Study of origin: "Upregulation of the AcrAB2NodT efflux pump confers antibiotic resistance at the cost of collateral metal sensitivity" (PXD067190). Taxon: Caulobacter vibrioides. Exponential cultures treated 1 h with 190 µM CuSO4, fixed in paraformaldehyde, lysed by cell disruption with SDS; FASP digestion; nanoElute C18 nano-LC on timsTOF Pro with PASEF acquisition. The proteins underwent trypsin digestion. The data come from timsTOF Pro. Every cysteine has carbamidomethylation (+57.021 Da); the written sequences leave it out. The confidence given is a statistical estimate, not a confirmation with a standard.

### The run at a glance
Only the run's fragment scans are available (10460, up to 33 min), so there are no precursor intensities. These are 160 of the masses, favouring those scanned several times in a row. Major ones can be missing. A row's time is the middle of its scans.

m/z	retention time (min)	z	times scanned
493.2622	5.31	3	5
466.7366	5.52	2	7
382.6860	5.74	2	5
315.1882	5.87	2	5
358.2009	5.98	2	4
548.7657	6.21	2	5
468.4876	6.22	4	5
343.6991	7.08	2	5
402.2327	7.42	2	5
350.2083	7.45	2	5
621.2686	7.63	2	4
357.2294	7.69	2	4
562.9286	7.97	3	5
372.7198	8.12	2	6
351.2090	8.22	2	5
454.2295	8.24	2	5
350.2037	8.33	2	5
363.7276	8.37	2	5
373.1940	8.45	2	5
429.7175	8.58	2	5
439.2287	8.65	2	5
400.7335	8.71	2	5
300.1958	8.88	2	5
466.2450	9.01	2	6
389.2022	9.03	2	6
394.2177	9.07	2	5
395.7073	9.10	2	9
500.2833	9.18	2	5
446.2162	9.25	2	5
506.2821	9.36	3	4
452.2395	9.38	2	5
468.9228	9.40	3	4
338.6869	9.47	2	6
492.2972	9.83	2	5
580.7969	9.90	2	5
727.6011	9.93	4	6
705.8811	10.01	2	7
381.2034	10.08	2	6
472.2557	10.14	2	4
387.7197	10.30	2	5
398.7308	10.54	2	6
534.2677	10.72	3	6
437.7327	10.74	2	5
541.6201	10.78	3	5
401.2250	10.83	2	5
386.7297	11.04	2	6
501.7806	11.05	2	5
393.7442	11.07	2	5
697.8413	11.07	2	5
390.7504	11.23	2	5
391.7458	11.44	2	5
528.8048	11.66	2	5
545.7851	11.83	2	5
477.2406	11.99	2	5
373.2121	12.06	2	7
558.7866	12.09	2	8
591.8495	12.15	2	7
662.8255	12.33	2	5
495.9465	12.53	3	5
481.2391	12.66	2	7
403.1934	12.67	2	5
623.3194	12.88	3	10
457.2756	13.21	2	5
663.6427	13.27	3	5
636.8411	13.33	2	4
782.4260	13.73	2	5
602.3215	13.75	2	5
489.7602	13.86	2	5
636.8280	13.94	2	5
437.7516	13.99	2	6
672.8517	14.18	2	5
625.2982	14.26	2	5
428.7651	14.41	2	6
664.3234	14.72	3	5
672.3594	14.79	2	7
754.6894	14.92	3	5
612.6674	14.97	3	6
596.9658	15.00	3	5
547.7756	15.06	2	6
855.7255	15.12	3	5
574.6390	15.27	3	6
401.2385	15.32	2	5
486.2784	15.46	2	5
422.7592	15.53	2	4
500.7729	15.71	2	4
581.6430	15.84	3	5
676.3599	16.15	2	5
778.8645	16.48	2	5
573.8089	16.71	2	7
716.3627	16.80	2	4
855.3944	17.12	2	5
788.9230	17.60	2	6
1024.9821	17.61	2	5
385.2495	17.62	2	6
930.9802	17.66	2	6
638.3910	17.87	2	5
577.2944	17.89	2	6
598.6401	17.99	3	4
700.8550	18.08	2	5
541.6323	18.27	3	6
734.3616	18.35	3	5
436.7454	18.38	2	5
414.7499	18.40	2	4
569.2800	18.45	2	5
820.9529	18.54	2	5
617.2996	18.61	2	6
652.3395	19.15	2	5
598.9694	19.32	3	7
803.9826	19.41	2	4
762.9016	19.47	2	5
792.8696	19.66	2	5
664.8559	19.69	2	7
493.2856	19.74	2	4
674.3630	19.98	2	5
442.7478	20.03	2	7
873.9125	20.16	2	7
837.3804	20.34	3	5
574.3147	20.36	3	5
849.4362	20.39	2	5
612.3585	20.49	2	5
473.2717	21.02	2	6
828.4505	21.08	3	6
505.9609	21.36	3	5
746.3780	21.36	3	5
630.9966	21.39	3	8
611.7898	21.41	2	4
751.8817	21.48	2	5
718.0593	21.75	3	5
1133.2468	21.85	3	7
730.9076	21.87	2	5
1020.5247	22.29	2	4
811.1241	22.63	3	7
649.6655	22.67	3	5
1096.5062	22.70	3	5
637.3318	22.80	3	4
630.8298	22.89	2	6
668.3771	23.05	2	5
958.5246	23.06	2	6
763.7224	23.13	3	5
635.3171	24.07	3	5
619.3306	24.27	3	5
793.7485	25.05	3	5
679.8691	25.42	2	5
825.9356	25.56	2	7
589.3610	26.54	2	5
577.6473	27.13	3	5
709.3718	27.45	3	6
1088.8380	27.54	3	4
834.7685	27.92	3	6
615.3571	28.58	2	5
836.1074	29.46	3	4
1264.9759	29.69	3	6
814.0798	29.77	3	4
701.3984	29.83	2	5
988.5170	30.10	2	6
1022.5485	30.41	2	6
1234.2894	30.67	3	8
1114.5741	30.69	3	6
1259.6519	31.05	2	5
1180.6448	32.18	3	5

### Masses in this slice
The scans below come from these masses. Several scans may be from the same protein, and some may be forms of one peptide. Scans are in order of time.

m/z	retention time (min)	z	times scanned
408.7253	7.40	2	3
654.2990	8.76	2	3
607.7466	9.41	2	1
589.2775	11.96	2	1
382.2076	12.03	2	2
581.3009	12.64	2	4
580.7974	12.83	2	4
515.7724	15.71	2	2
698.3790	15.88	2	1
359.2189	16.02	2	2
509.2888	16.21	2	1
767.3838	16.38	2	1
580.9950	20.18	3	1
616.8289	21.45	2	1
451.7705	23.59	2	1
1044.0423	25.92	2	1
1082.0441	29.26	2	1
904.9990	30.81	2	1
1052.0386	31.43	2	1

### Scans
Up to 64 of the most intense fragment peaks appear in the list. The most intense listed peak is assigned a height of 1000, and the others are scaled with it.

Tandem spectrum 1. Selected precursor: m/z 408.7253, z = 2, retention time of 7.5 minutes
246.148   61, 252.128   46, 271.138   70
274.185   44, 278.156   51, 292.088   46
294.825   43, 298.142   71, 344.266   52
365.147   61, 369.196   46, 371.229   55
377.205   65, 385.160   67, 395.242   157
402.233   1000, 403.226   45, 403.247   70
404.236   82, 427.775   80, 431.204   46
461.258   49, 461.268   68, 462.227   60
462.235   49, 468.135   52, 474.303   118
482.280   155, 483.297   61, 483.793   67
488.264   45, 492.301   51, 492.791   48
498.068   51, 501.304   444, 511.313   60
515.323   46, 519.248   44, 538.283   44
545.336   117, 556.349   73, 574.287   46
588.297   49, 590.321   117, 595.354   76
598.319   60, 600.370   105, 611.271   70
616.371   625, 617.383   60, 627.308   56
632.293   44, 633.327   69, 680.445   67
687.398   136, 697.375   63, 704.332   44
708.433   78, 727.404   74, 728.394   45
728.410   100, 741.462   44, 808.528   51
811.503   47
Labelled peaks:
| m/z | ion |
|---|---|
| 402.23 | y4 |
| 501.30 | y5 |
| 600.37 | y6 |
| 687.40 | y7 |
| 483.30 | y5-H2O |
| 298.14 | b3-H2O |
Hits:
  ESVVPASK 0.80
Protein: Uncharacterized protein (CC_1317, Q9A8N6), if the peptide is right

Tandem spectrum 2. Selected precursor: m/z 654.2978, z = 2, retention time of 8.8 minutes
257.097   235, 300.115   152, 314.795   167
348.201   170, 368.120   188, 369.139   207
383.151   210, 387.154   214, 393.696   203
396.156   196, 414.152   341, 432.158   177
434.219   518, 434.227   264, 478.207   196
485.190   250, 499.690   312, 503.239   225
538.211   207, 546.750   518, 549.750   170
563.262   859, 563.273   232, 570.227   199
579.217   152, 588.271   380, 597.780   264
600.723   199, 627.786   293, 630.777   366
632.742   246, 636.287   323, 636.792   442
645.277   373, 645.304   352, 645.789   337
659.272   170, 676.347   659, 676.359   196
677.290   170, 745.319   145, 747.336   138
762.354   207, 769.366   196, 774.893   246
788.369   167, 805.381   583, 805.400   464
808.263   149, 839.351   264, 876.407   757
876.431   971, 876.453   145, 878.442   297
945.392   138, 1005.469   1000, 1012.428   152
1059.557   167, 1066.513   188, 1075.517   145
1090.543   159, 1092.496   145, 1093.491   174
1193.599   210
Labelled peaks:
| m/z | ion |
|---|---|
| 434.23 | y4 |
| 563.26 | y5 |
| 676.35 | y6 |
| 805.40 | y7 |
| 876.43 | y8 |
| 1005.47 | y9 |
| 503.24 | y9++ |
| 1092.50 | y10 |
| 546.75 | y10++ |
| 788.37 | y7-NH3 |
| 588.27 | y11-H2O++ |
| 485.19 | b6-H2O |
| 645.30 | prec-H2O++ |
| 645.79 | prec-NH3++ |
| 1093.49 | y10 isotope |
Hits:
  GGTSEAEIESAEK 0.99
Protein: Leucine--tRNA ligase (leuS, Q9A217)

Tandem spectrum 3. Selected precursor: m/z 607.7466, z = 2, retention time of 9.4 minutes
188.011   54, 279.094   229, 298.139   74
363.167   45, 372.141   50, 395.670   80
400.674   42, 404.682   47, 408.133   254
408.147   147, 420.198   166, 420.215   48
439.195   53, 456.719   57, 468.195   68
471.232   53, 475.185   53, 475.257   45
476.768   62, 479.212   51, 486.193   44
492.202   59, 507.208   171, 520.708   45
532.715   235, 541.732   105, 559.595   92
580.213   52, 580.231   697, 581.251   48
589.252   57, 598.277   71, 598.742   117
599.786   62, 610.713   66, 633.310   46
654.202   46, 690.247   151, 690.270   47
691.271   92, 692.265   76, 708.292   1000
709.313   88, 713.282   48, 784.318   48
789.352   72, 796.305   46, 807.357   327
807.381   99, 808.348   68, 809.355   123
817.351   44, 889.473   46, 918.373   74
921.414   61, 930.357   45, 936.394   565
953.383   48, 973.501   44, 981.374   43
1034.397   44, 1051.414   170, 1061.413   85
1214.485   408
Labelled peaks:
| m/z | ion |
|---|---|
| 420.20 | y4 |
| 580.23 | y5 |
| 708.29 | y6 |
| 807.36 | y7 |
| 936.39 | y8 |
| 1051.41 | y9 |
| 279.09 | b2 |
| 408.15 | b3 |
| 507.21 | b4 |
| 691.27 | y6-NH3 |
| 395.67 | y7-NH3++ |
| 1034.40 | y9-NH3 |
| 479.21 | a4 |
| 598.74 | prec-H2O++ |
| 1214.49 | prec |
Hits:
  YDEVQCGMGR 0.99
Protein: Acetylornithine aminotransferase 2 (argD2, Q9A652)

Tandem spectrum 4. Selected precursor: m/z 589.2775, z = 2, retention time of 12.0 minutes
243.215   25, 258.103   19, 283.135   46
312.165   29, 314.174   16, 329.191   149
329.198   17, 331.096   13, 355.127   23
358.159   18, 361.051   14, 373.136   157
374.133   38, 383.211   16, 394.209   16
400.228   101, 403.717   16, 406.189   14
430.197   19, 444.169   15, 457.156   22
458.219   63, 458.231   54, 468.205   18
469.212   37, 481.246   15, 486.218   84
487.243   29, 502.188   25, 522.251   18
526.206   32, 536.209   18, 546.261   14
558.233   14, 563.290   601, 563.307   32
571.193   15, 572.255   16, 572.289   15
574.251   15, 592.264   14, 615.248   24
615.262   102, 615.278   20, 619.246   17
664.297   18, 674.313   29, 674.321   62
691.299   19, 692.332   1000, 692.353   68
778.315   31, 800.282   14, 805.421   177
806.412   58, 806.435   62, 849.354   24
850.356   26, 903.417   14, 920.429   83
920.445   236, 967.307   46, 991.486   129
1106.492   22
Labelled peaks:
| m/z | ion |
|---|---|
| 329.19 | y3 |
| 400.23 | y4 |
| 563.29 | y5 |
| 692.33 | y6 |
| 805.42 | y7 |
| 920.45 | y8 |
| 991.49 | y9 |
| 1106.49 | y10 |
| 373.14 | b4 |
| 486.22 | b5 |
| 615.26 | b6 |
| 778.32 | b7 |
| 849.35 | b8 |
| 312.17 | y3-NH3 |
| 383.21 | y4-NH3 |
| 546.26 | y5-NH3 |
| 674.32 | y6-H2O |
| 394.21 | y7-H2O++ |
| 903.42 | y8-NH3 |
| 487.24 | y9-H2O++ |
| 355.13 | b4-H2O |
| 468.21 | b5-H2O |
| 458.22 | a5 |
| 358.16 | internal DIE |
| 850.36 | b8 isotope |
Hits:
  ADADIEYAPGR 0.99
Protein: Uncharacterized protein (CC_1317, Q9A8N6)

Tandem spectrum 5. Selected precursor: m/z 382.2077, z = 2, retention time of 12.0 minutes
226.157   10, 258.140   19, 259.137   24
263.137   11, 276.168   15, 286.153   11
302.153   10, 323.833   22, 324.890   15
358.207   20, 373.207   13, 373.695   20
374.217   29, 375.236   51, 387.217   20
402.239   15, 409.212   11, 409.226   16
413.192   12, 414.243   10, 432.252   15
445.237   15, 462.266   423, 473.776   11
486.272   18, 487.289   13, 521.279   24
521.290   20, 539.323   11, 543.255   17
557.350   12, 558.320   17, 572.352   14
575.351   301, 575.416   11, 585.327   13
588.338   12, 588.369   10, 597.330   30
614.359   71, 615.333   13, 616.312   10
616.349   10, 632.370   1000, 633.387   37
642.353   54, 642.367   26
Labelled peaks:
| m/z | ion |
|---|---|
| 276.17 | y2 |
| 375.24 | y3 |
| 462.27 | y4 |
| 575.35 | y5 |
| 632.37 | y6 |
| 302.15 | b3 |
| 259.14 | y2-NH3 |
| 358.21 | y3-NH3 |
| 445.24 | y4-NH3 |
| 558.32 | y5-NH3 |
| 614.36 | y6-H2O |
| 373.21 | prec-H2O++ |
| 373.70 | prec-NH3++ |
Hits:
  MGLSVTR 0.99
Protein: Uncharacterized protein (CC_1317, Q9A8N6)

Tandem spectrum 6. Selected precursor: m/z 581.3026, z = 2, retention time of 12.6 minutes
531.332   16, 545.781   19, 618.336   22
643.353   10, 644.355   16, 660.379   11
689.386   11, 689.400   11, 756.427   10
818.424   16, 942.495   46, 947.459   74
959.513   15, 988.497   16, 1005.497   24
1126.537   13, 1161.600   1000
Labelled peaks:
| m/z | ion |
|---|---|
| 618.34 | y6 |
| 689.39 | y7 |
| 818.42 | y8 |
| 947.46 | y9 |
| 1161.60 | prec |
Hits:
  TIEEASEAIAK 0.90
Protein: Acetylornithine aminotransferase 2 (argD2, Q9A652)

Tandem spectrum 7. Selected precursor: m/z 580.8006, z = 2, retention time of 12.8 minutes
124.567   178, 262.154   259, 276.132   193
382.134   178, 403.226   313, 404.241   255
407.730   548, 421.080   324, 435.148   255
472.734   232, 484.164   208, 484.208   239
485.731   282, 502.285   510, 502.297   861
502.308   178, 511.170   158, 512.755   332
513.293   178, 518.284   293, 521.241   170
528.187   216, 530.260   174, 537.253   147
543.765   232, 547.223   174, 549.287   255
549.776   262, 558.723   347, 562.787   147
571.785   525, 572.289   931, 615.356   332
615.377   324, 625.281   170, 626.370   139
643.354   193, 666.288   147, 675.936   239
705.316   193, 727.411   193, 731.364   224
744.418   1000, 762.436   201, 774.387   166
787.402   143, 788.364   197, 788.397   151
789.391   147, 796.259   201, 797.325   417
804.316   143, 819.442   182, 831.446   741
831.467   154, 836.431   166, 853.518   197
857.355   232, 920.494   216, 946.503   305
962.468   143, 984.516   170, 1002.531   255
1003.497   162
Labelled peaks:
| m/z | ion |
|---|---|
| 403.23 | y3 |
| 502.30 | y4 |
| 615.38 | y5 |
| 744.42 | y6 |
| 831.47 | y7 |
| 1002.53 | y9 |
| 727.41 | y6-NH3 |
| 984.52 | y9-H2O |
| 543.77 | y10-NH3++ |
| 571.79 | prec-H2O++ |
| 572.29 | prec-NH3++ |
Hits:
  GTGNSEIVLDR 0.99
Protein: Transcription termination factor Rho (rho, A0A258D2K0)

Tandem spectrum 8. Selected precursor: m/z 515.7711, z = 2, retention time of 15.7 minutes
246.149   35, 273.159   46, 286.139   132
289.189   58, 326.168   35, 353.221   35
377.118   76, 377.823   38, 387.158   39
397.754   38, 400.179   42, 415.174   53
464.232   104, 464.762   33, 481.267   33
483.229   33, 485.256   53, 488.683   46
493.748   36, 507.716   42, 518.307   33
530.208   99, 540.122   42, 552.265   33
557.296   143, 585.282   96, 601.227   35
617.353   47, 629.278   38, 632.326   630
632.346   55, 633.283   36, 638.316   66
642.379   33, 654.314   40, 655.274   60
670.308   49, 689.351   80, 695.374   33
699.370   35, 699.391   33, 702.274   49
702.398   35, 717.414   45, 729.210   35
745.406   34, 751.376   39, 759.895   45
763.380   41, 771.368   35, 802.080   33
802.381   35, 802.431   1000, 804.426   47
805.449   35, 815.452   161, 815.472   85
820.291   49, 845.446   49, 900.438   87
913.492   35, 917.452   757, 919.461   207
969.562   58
Labelled peaks:
| m/z | ion |
|---|---|
| 289.19 | y3 |
| 632.33 | y6 |
| 745.41 | y7 |
| 802.43 | y8 |
| 917.45 | y9 |
| 286.14 | b3 |
| 900.44 | y9-NH3 |
Hits:
  LDGLDVEAAK 0.98
Protein: Leucine--tRNA ligase (leuS, Q9A217)

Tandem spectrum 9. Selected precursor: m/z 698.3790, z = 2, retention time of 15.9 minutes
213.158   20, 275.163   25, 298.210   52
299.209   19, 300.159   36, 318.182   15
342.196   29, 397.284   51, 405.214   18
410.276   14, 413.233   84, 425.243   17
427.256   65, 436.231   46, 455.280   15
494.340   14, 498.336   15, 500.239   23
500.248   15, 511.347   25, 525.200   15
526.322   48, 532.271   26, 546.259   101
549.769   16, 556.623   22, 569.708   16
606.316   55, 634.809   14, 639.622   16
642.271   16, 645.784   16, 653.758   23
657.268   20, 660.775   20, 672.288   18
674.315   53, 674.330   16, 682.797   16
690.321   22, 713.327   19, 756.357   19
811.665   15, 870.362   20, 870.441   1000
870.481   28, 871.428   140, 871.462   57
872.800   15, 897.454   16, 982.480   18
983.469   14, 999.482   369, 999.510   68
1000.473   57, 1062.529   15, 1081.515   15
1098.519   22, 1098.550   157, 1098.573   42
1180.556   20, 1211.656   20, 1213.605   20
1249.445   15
Labelled peaks:
| m/z | ion |
|---|---|
| 546.26 | y6 |
| 674.32 | y7 |
| 870.44 | y9 |
| 999.48 | y10 |
| 500.25 | y10++ |
| 1098.55 | y11 |
| 1211.66 | y12 |
| 606.32 | y12++ |
| 298.21 | b3 |
| 397.28 | b4 |
| 526.32 | b5 |
| 756.36 | y8-NH3 |
| 1081.52 | y11-NH3 |
| 213.16 | internal IV |
Hits:
  AIIVEPVQGEGGAR 0.90
Protein: Acetylornithine aminotransferase 2 (argD2, Q9A652)

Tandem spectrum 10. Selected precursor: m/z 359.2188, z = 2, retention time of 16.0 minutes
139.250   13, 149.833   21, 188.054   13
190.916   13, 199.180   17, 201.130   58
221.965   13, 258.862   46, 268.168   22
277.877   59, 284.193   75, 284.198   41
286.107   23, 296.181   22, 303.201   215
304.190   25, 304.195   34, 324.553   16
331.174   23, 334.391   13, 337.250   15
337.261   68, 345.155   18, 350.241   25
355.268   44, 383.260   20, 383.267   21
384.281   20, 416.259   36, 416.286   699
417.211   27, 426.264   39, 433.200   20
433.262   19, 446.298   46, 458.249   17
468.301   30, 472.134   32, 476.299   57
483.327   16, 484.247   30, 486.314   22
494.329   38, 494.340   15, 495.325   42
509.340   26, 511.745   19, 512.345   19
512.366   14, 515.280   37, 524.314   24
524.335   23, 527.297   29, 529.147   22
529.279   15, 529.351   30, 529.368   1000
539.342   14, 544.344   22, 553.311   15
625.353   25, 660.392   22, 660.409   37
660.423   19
Labelled peaks:
| m/z | ion |
|---|---|
| 303.20 | y3 |
| 416.29 | y4 |
| 529.37 | y5 |
| 660.41 | y6 |
| 512.35 | y5-NH3 |
| 553.31 | b6-H2O |
| 284.20 | internal LIG |
| 383.27 | internal LIGV |
Hits:
  GMLIGVK 0.95
Protein: Acetylornithine aminotransferase 2 (argD2, Q9A652)

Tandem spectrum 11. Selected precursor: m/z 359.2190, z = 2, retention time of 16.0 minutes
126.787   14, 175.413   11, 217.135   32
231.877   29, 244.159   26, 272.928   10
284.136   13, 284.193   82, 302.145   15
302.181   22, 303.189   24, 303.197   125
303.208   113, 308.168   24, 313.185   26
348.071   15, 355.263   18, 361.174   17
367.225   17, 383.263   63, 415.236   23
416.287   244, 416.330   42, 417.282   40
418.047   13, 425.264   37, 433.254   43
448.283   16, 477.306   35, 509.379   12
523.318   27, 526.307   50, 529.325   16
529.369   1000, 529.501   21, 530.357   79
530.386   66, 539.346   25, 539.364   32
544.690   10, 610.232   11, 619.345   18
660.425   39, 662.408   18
Same precursor as scan 10 and at about the same time. Shared peaks include that scan's y3, y4 and y5.
Labelled peaks:
| m/z | ion |
|---|---|
| 303.21 | y3 |
| 416.29 | y4 |
| 529.37 | y5 |
| 415.24 | b4 |
| 383.26 | internal LIGV |
Hits:
  GMLIGVK 0.85
Protein: Acetylornithine aminotransferase 2 (argD2, Q9A652)

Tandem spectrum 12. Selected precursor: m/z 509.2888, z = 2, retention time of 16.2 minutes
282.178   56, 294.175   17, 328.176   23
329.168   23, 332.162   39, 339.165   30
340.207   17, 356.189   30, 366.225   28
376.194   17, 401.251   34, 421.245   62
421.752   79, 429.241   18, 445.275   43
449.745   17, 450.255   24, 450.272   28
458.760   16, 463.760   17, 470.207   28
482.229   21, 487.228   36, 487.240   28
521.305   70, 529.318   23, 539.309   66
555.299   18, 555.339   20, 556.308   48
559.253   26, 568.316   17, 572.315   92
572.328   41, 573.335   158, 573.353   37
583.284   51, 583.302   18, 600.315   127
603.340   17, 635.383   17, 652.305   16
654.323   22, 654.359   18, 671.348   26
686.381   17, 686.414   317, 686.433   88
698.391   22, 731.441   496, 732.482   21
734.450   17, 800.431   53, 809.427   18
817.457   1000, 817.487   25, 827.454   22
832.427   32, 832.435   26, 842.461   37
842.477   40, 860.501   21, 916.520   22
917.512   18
Labelled peaks:
| m/z | ion |
|---|---|
| 445.28 | y4 |
| 573.34 | y5 |
| 686.41 | y6 |
| 817.46 | y7 |
| 916.52 | y8 |
| 458.76 | y8++ |
| 332.16 | b3 |
| 800.43 | b7 |
| 556.31 | y5-NH3 |
| 450.26 | y8-NH3++ |
| 555.30 | b5-H2O |
| 356.19 | internal LQN |
| 487.23 | internal MLQN |
Hits:
  TVMLQNIAK 0.99
Protein: Transcription termination factor Rho (rho, A0A258D2K0)

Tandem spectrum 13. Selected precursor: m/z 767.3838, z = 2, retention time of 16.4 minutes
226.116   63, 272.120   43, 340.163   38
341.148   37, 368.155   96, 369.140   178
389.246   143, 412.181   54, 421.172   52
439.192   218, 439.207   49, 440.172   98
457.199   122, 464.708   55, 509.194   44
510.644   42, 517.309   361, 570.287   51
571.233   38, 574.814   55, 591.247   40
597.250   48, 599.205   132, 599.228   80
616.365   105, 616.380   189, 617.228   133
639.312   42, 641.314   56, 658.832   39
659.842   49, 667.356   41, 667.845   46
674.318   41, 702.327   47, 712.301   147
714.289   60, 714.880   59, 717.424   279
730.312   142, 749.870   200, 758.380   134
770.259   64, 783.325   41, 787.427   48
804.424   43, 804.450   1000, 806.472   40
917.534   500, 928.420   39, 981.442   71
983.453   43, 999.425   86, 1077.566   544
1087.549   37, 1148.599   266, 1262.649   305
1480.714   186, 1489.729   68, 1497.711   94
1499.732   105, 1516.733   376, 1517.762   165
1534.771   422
Labelled peaks:
| m/z | ion |
|---|---|
| 389.25 | y3 |
| 517.31 | y4 |
| 616.38 | y5 |
| 717.42 | y6 |
| 804.45 | y7 |
| 917.53 | y8 |
| 1077.57 | y9 |
| 1148.60 | y10 |
| 574.81 | y10++ |
| 1262.65 | y11 |
| 667.36 | y12++ |
| 272.12 | b3 |
| 457.20 | b5 |
| 617.23 | b6 |
| 730.31 | b7 |
| 787.43 | y7-NH3 |
| 658.83 | y12-NH3++ |
| 368.16 | b4-H2O |
| 369.14 | b4-NH3 |
| 439.19 | b5-H2O |
| 440.17 | b5-NH3 |
| 599.23 | b6-H2O |
| 712.30 | b7-H2O |
| 758.38 | prec-H2O++ |
Hits:
  EAANACLSTVQTLR 0.99
Protein: 6,7-dimethyl-8-ribityllumazine synthase 1 (ribH1, Q9A9S4)

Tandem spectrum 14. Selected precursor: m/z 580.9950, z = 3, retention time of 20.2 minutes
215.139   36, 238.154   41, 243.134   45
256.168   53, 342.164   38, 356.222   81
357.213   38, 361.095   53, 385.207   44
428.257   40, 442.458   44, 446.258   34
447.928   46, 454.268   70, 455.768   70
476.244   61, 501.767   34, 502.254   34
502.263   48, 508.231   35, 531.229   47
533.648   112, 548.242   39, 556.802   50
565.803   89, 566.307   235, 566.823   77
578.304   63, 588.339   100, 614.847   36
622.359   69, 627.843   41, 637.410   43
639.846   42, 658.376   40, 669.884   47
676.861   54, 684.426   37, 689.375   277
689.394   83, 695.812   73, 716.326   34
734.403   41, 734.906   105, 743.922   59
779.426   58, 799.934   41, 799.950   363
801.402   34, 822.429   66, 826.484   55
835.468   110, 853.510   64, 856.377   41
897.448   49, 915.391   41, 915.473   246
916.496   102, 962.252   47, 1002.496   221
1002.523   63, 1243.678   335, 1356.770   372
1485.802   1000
Labelled peaks:
| m/z | ion |
|---|---|
| 588.34 | y5 |
| 689.38 | y6 |
| 915.47 | y8 |
| 1002.52 | y9 |
| 501.77 | y9++ |
| 565.80 | y10++ |
| 1243.68 | y11 |
| 622.36 | y11++ |
| 1356.77 | y12 |
| 1485.80 | y13 |
| 799.95 | y14++ |
| 835.47 | y15++ |
| 256.17 | b3 |
| 385.21 | b4 |
| 801.40 | y7-NH3 |
| 556.80 | y10-H2O++ |
| 669.88 | y12-H2O++ |
| 734.40 | y13-H2O++ |
| 734.91 | y13-NH3++ |
| 238.15 | b3-H2O |
| 357.21 | a4 |
| 215.14 | internal TL |
| 243.13 | internal LE |
Hits:
  AALEIIKSPETLDNVK 0.99
Protein: Acetylornithine aminotransferase 2 (argD2, Q9A652)

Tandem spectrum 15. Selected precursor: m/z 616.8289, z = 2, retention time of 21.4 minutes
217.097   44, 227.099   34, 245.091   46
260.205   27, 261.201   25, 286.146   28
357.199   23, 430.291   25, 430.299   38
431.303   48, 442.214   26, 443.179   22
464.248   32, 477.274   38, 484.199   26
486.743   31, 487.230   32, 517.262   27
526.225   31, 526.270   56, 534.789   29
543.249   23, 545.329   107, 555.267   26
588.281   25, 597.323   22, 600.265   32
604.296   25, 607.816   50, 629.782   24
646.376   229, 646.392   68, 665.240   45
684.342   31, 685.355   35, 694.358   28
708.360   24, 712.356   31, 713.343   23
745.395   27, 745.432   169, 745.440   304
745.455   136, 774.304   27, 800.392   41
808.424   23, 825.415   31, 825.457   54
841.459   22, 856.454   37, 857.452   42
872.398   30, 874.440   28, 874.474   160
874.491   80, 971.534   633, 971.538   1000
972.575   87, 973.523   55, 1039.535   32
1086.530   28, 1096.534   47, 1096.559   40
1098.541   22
Labelled peaks:
| m/z | ion |
|---|---|
| 430.30 | y4 |
| 545.33 | y5 |
| 646.38 | y6 |
| 745.44 | y7 |
| 874.49 | y8 |
| 971.54 | y9 |
| 1086.53 | b10 |
| 857.45 | y8-NH3 |
| 477.27 | y9-H2O++ |
| 534.79 | y10-NH3++ |
| 245.09 | b2-NH3 |
| 607.82 | prec-H2O++ |
Hits:
  FNPEVTDGLLK 0.99
Protein: 6,7-dimethyl-8-ribityllumazine synthase 1 (ribH1, Q9A9S4)

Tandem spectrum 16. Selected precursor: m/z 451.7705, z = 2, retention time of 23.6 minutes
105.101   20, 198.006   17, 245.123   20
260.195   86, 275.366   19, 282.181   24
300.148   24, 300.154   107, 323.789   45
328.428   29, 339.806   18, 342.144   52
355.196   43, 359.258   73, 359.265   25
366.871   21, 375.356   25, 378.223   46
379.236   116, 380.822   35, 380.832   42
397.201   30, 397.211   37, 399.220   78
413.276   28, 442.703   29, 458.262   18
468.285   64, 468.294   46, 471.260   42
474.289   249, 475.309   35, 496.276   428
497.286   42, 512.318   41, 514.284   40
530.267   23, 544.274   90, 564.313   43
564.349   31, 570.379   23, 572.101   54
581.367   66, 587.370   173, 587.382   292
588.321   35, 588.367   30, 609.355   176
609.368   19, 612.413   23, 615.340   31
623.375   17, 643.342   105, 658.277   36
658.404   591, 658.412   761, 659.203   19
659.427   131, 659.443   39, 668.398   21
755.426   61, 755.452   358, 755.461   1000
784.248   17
Labelled peaks:
| m/z | ion |
|---|---|
| 260.20 | y2 |
| 359.27 | y3 |
| 474.29 | y4 |
| 587.37 | y5 |
| 658.41 | y6 |
| 755.46 | y7 |
| 544.27 | b5 |
| 643.34 | b6 |
| 282.18 | internal PAI |
| 300.15 | internal AID |
| 399.22 | internal AIDV |
| 496.28 | internal PAIDV |
| 609.36 | internal PAIDVL |
Hits:
  FPAIDVLK 0.99
Protein: Transcription termination factor Rho (rho, A0A258D2K0)

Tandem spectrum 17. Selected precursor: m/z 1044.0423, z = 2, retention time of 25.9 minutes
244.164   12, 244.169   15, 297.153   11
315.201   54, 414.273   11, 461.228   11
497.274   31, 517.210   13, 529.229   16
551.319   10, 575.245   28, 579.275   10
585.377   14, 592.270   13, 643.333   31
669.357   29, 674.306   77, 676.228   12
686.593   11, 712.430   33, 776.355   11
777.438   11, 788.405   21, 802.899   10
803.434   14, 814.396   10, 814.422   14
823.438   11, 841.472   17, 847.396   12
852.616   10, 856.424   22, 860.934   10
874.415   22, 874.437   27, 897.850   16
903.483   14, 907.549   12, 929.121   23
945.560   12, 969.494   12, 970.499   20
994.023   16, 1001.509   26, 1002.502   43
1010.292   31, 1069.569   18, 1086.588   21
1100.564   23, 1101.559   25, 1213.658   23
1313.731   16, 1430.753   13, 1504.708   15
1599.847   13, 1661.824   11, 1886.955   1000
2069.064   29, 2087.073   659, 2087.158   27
Labelled peaks:
| m/z | ion |
|---|---|
| 244.16 | y2 |
| 315.20 | y3 |
| 414.27 | y4 |
| 712.43 | y8 |
| 841.47 | y9 |
| 1001.51 | y10 |
| 1100.56 | y11 |
| 1213.66 | y12 |
| 1661.82 | y16 |
| 1886.96 | y19 |
| 497.27 | b6 |
| 874.44 | b9 |
| 1086.59 | b11 |
| 856.42 | b9-H2O |
| 969.49 | b10-H2O |
| 2087.07 | prec |
| 297.15 | internal PAGA |
| 575.25 | internal PAGAYD |
| 1101.56 | y11 isotope |
Hits:
  TVPAGAYDVIVCEGAVAVAPK 0.99
Protein: Uncharacterized protein (CC_1317, Q9A8N6)

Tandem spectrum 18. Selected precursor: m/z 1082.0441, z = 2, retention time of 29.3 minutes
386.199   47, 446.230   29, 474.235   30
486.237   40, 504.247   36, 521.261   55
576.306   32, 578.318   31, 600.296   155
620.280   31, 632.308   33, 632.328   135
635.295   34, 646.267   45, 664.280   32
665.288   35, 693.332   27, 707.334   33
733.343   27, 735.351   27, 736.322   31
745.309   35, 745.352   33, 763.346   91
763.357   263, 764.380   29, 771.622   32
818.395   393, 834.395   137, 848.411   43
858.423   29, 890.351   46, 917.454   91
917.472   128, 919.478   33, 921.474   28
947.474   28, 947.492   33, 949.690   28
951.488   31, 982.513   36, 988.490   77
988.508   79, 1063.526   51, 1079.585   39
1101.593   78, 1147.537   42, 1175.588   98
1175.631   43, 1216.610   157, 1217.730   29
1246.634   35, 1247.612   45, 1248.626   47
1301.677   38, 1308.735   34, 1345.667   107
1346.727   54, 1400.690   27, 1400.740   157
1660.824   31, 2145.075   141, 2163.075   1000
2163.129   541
Labelled peaks:
| m/z | ion |
|---|---|
| 632.33 | y6 |
| 818.40 | y8 |
| 917.47 | y9 |
| 988.51 | y10 |
| 1101.59 | y11 |
| 1216.61 | y12 |
| 1400.74 | y14 |
| 982.51 | y19++ |
| 664.28 | b7 |
| 763.36 | b8 |
| 834.40 | b9 |
| 947.47 | b10 |
| 1175.59 | b12 |
| 1246.63 | b13 |
| 1345.67 | b14 |
| 600.30 | y12-NH3++ |
| 646.27 | b7-H2O |
| 745.35 | b8-H2O |
| 919.48 | a10 |
| 2163.08 | prec |
Hits:
  AGAYVSDVALDIAVGEGASLER 0.90
Protein: Fe-S cluster assembly protein SufD (B7Z12_10440, A0A258D685)

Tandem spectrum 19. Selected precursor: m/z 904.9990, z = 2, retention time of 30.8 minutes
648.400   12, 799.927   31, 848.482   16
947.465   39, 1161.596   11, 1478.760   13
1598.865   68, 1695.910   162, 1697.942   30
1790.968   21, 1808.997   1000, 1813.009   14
Labelled peaks:
| m/z | ion |
|---|---|
| 947.47 | y9 |
| 1161.60 | y11 |
| 1598.87 | y15 |
| 799.93 | y15++ |
| 1695.91 | y16 |
| 648.40 | b6 |
| 1478.76 | b14 |
| 1809.00 | prec |
Hits:
  LPPLNLTIEEASEAIAK 0.90
Protein: Acetylornithine aminotransferase 2 (argD2, Q9A652)

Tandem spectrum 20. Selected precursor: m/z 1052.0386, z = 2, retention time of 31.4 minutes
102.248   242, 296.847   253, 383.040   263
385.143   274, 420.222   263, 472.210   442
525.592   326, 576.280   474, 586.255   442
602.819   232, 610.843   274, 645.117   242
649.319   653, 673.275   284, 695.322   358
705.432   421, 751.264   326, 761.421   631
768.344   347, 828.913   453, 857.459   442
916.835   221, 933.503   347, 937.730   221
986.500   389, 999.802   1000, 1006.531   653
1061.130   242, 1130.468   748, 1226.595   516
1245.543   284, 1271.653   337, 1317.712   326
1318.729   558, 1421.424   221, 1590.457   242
Labelled peaks:
| m/z | ion |
|---|---|
| 420.22 | y4 |
| 761.42 | y7 |
| 933.50 | y9 |
| 1317.71 | y13 |
| 472.21 | b4 |
| 586.26 | b6 |
| 673.28 | b7 |
| 1271.65 | b13 |
| 986.50 | y20-NH3++ |
| 768.34 | b8-H2O |
Hits:
  NVEEGGSLSIIATALIDTGSR 0.90
Protein: Transcription termination factor Rho (rho, A0A258D2K0)

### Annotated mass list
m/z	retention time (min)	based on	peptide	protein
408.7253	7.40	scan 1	ESVVPASK (uncertain)	Uncharacterized protein (Q9A8N6), if the peptide is right
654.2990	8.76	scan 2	GGTSEAEIESAEK	leuS
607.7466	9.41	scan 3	YDEVQCGMGR	argD2
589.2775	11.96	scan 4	ADADIEYAPGR	Uncharacterized protein (Q9A8N6)
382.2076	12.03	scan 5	MGLSVTR	Uncharacterized protein (Q9A8N6)
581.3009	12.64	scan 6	TIEEASEAIAK	argD2
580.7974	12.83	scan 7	GTGNSEIVLDR	rho
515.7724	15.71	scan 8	LDGLDVEAAK	leuS
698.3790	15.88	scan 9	AIIVEPVQGEGGAR	argD2
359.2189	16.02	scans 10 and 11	GMLIGVK	argD2
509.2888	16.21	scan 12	TVMLQNIAK	rho
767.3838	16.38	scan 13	EAANACLSTVQTLR	ribH1
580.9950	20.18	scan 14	AALEIIKSPETLDNVK	argD2
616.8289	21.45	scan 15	FNPEVTDGLLK	ribH1
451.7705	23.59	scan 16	FPAIDVLK	rho
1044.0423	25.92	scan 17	TVPAGAYDVIVCEGAVAVAPK	Uncharacterized protein (Q9A8N6)
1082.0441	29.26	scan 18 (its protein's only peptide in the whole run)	AGAYVSDVALDIAVGEGASLER	Fe-S cluster assembly protein SufD (A0A258D685) (rests on one peptide)
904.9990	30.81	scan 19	LPPLNLTIEEASEAIAK	argD2
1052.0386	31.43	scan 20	NVEEGGSLSIIATALIDTGSR	rho

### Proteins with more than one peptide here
- Scans 2 and 8: 2 peptides of Leucine--tRNA ligase (leuS, Q9A217). These scans cover residues 293-305 and 395-404 of its 861 residues.
- Scans 3, 6, 9, 10, 11, 14 and 19: 6 peptides of Acetylornithine aminotransferase 2 (argD2, Q9A652). These scans cover residues 187-200, 223-232, 296-311, 339-345 and 375-391 of its 405 residues.
- Scans 4, 5 and 17: 3 peptides of Uncharacterized protein (CC_1317, Q9A8N6). These scans cover residues 50-60, 98-104 and 112-132 of its 190 residues. Scan 1 may belong here too.
- Scans 7, 12, 16 and 20: 4 peptides of Transcription termination factor Rho (rho, A0A258D2K0). These scans cover residues 244-252, 365-385, 396-406 and 414-421 of its 477 residues.
- Scans 13 and 15: 2 peptides of 6,7-dimethyl-8-ribityllumazine synthase 1 (ribH1, Q9A9S4). These scans cover residues 16-26 and 132-145 of its 153 residues.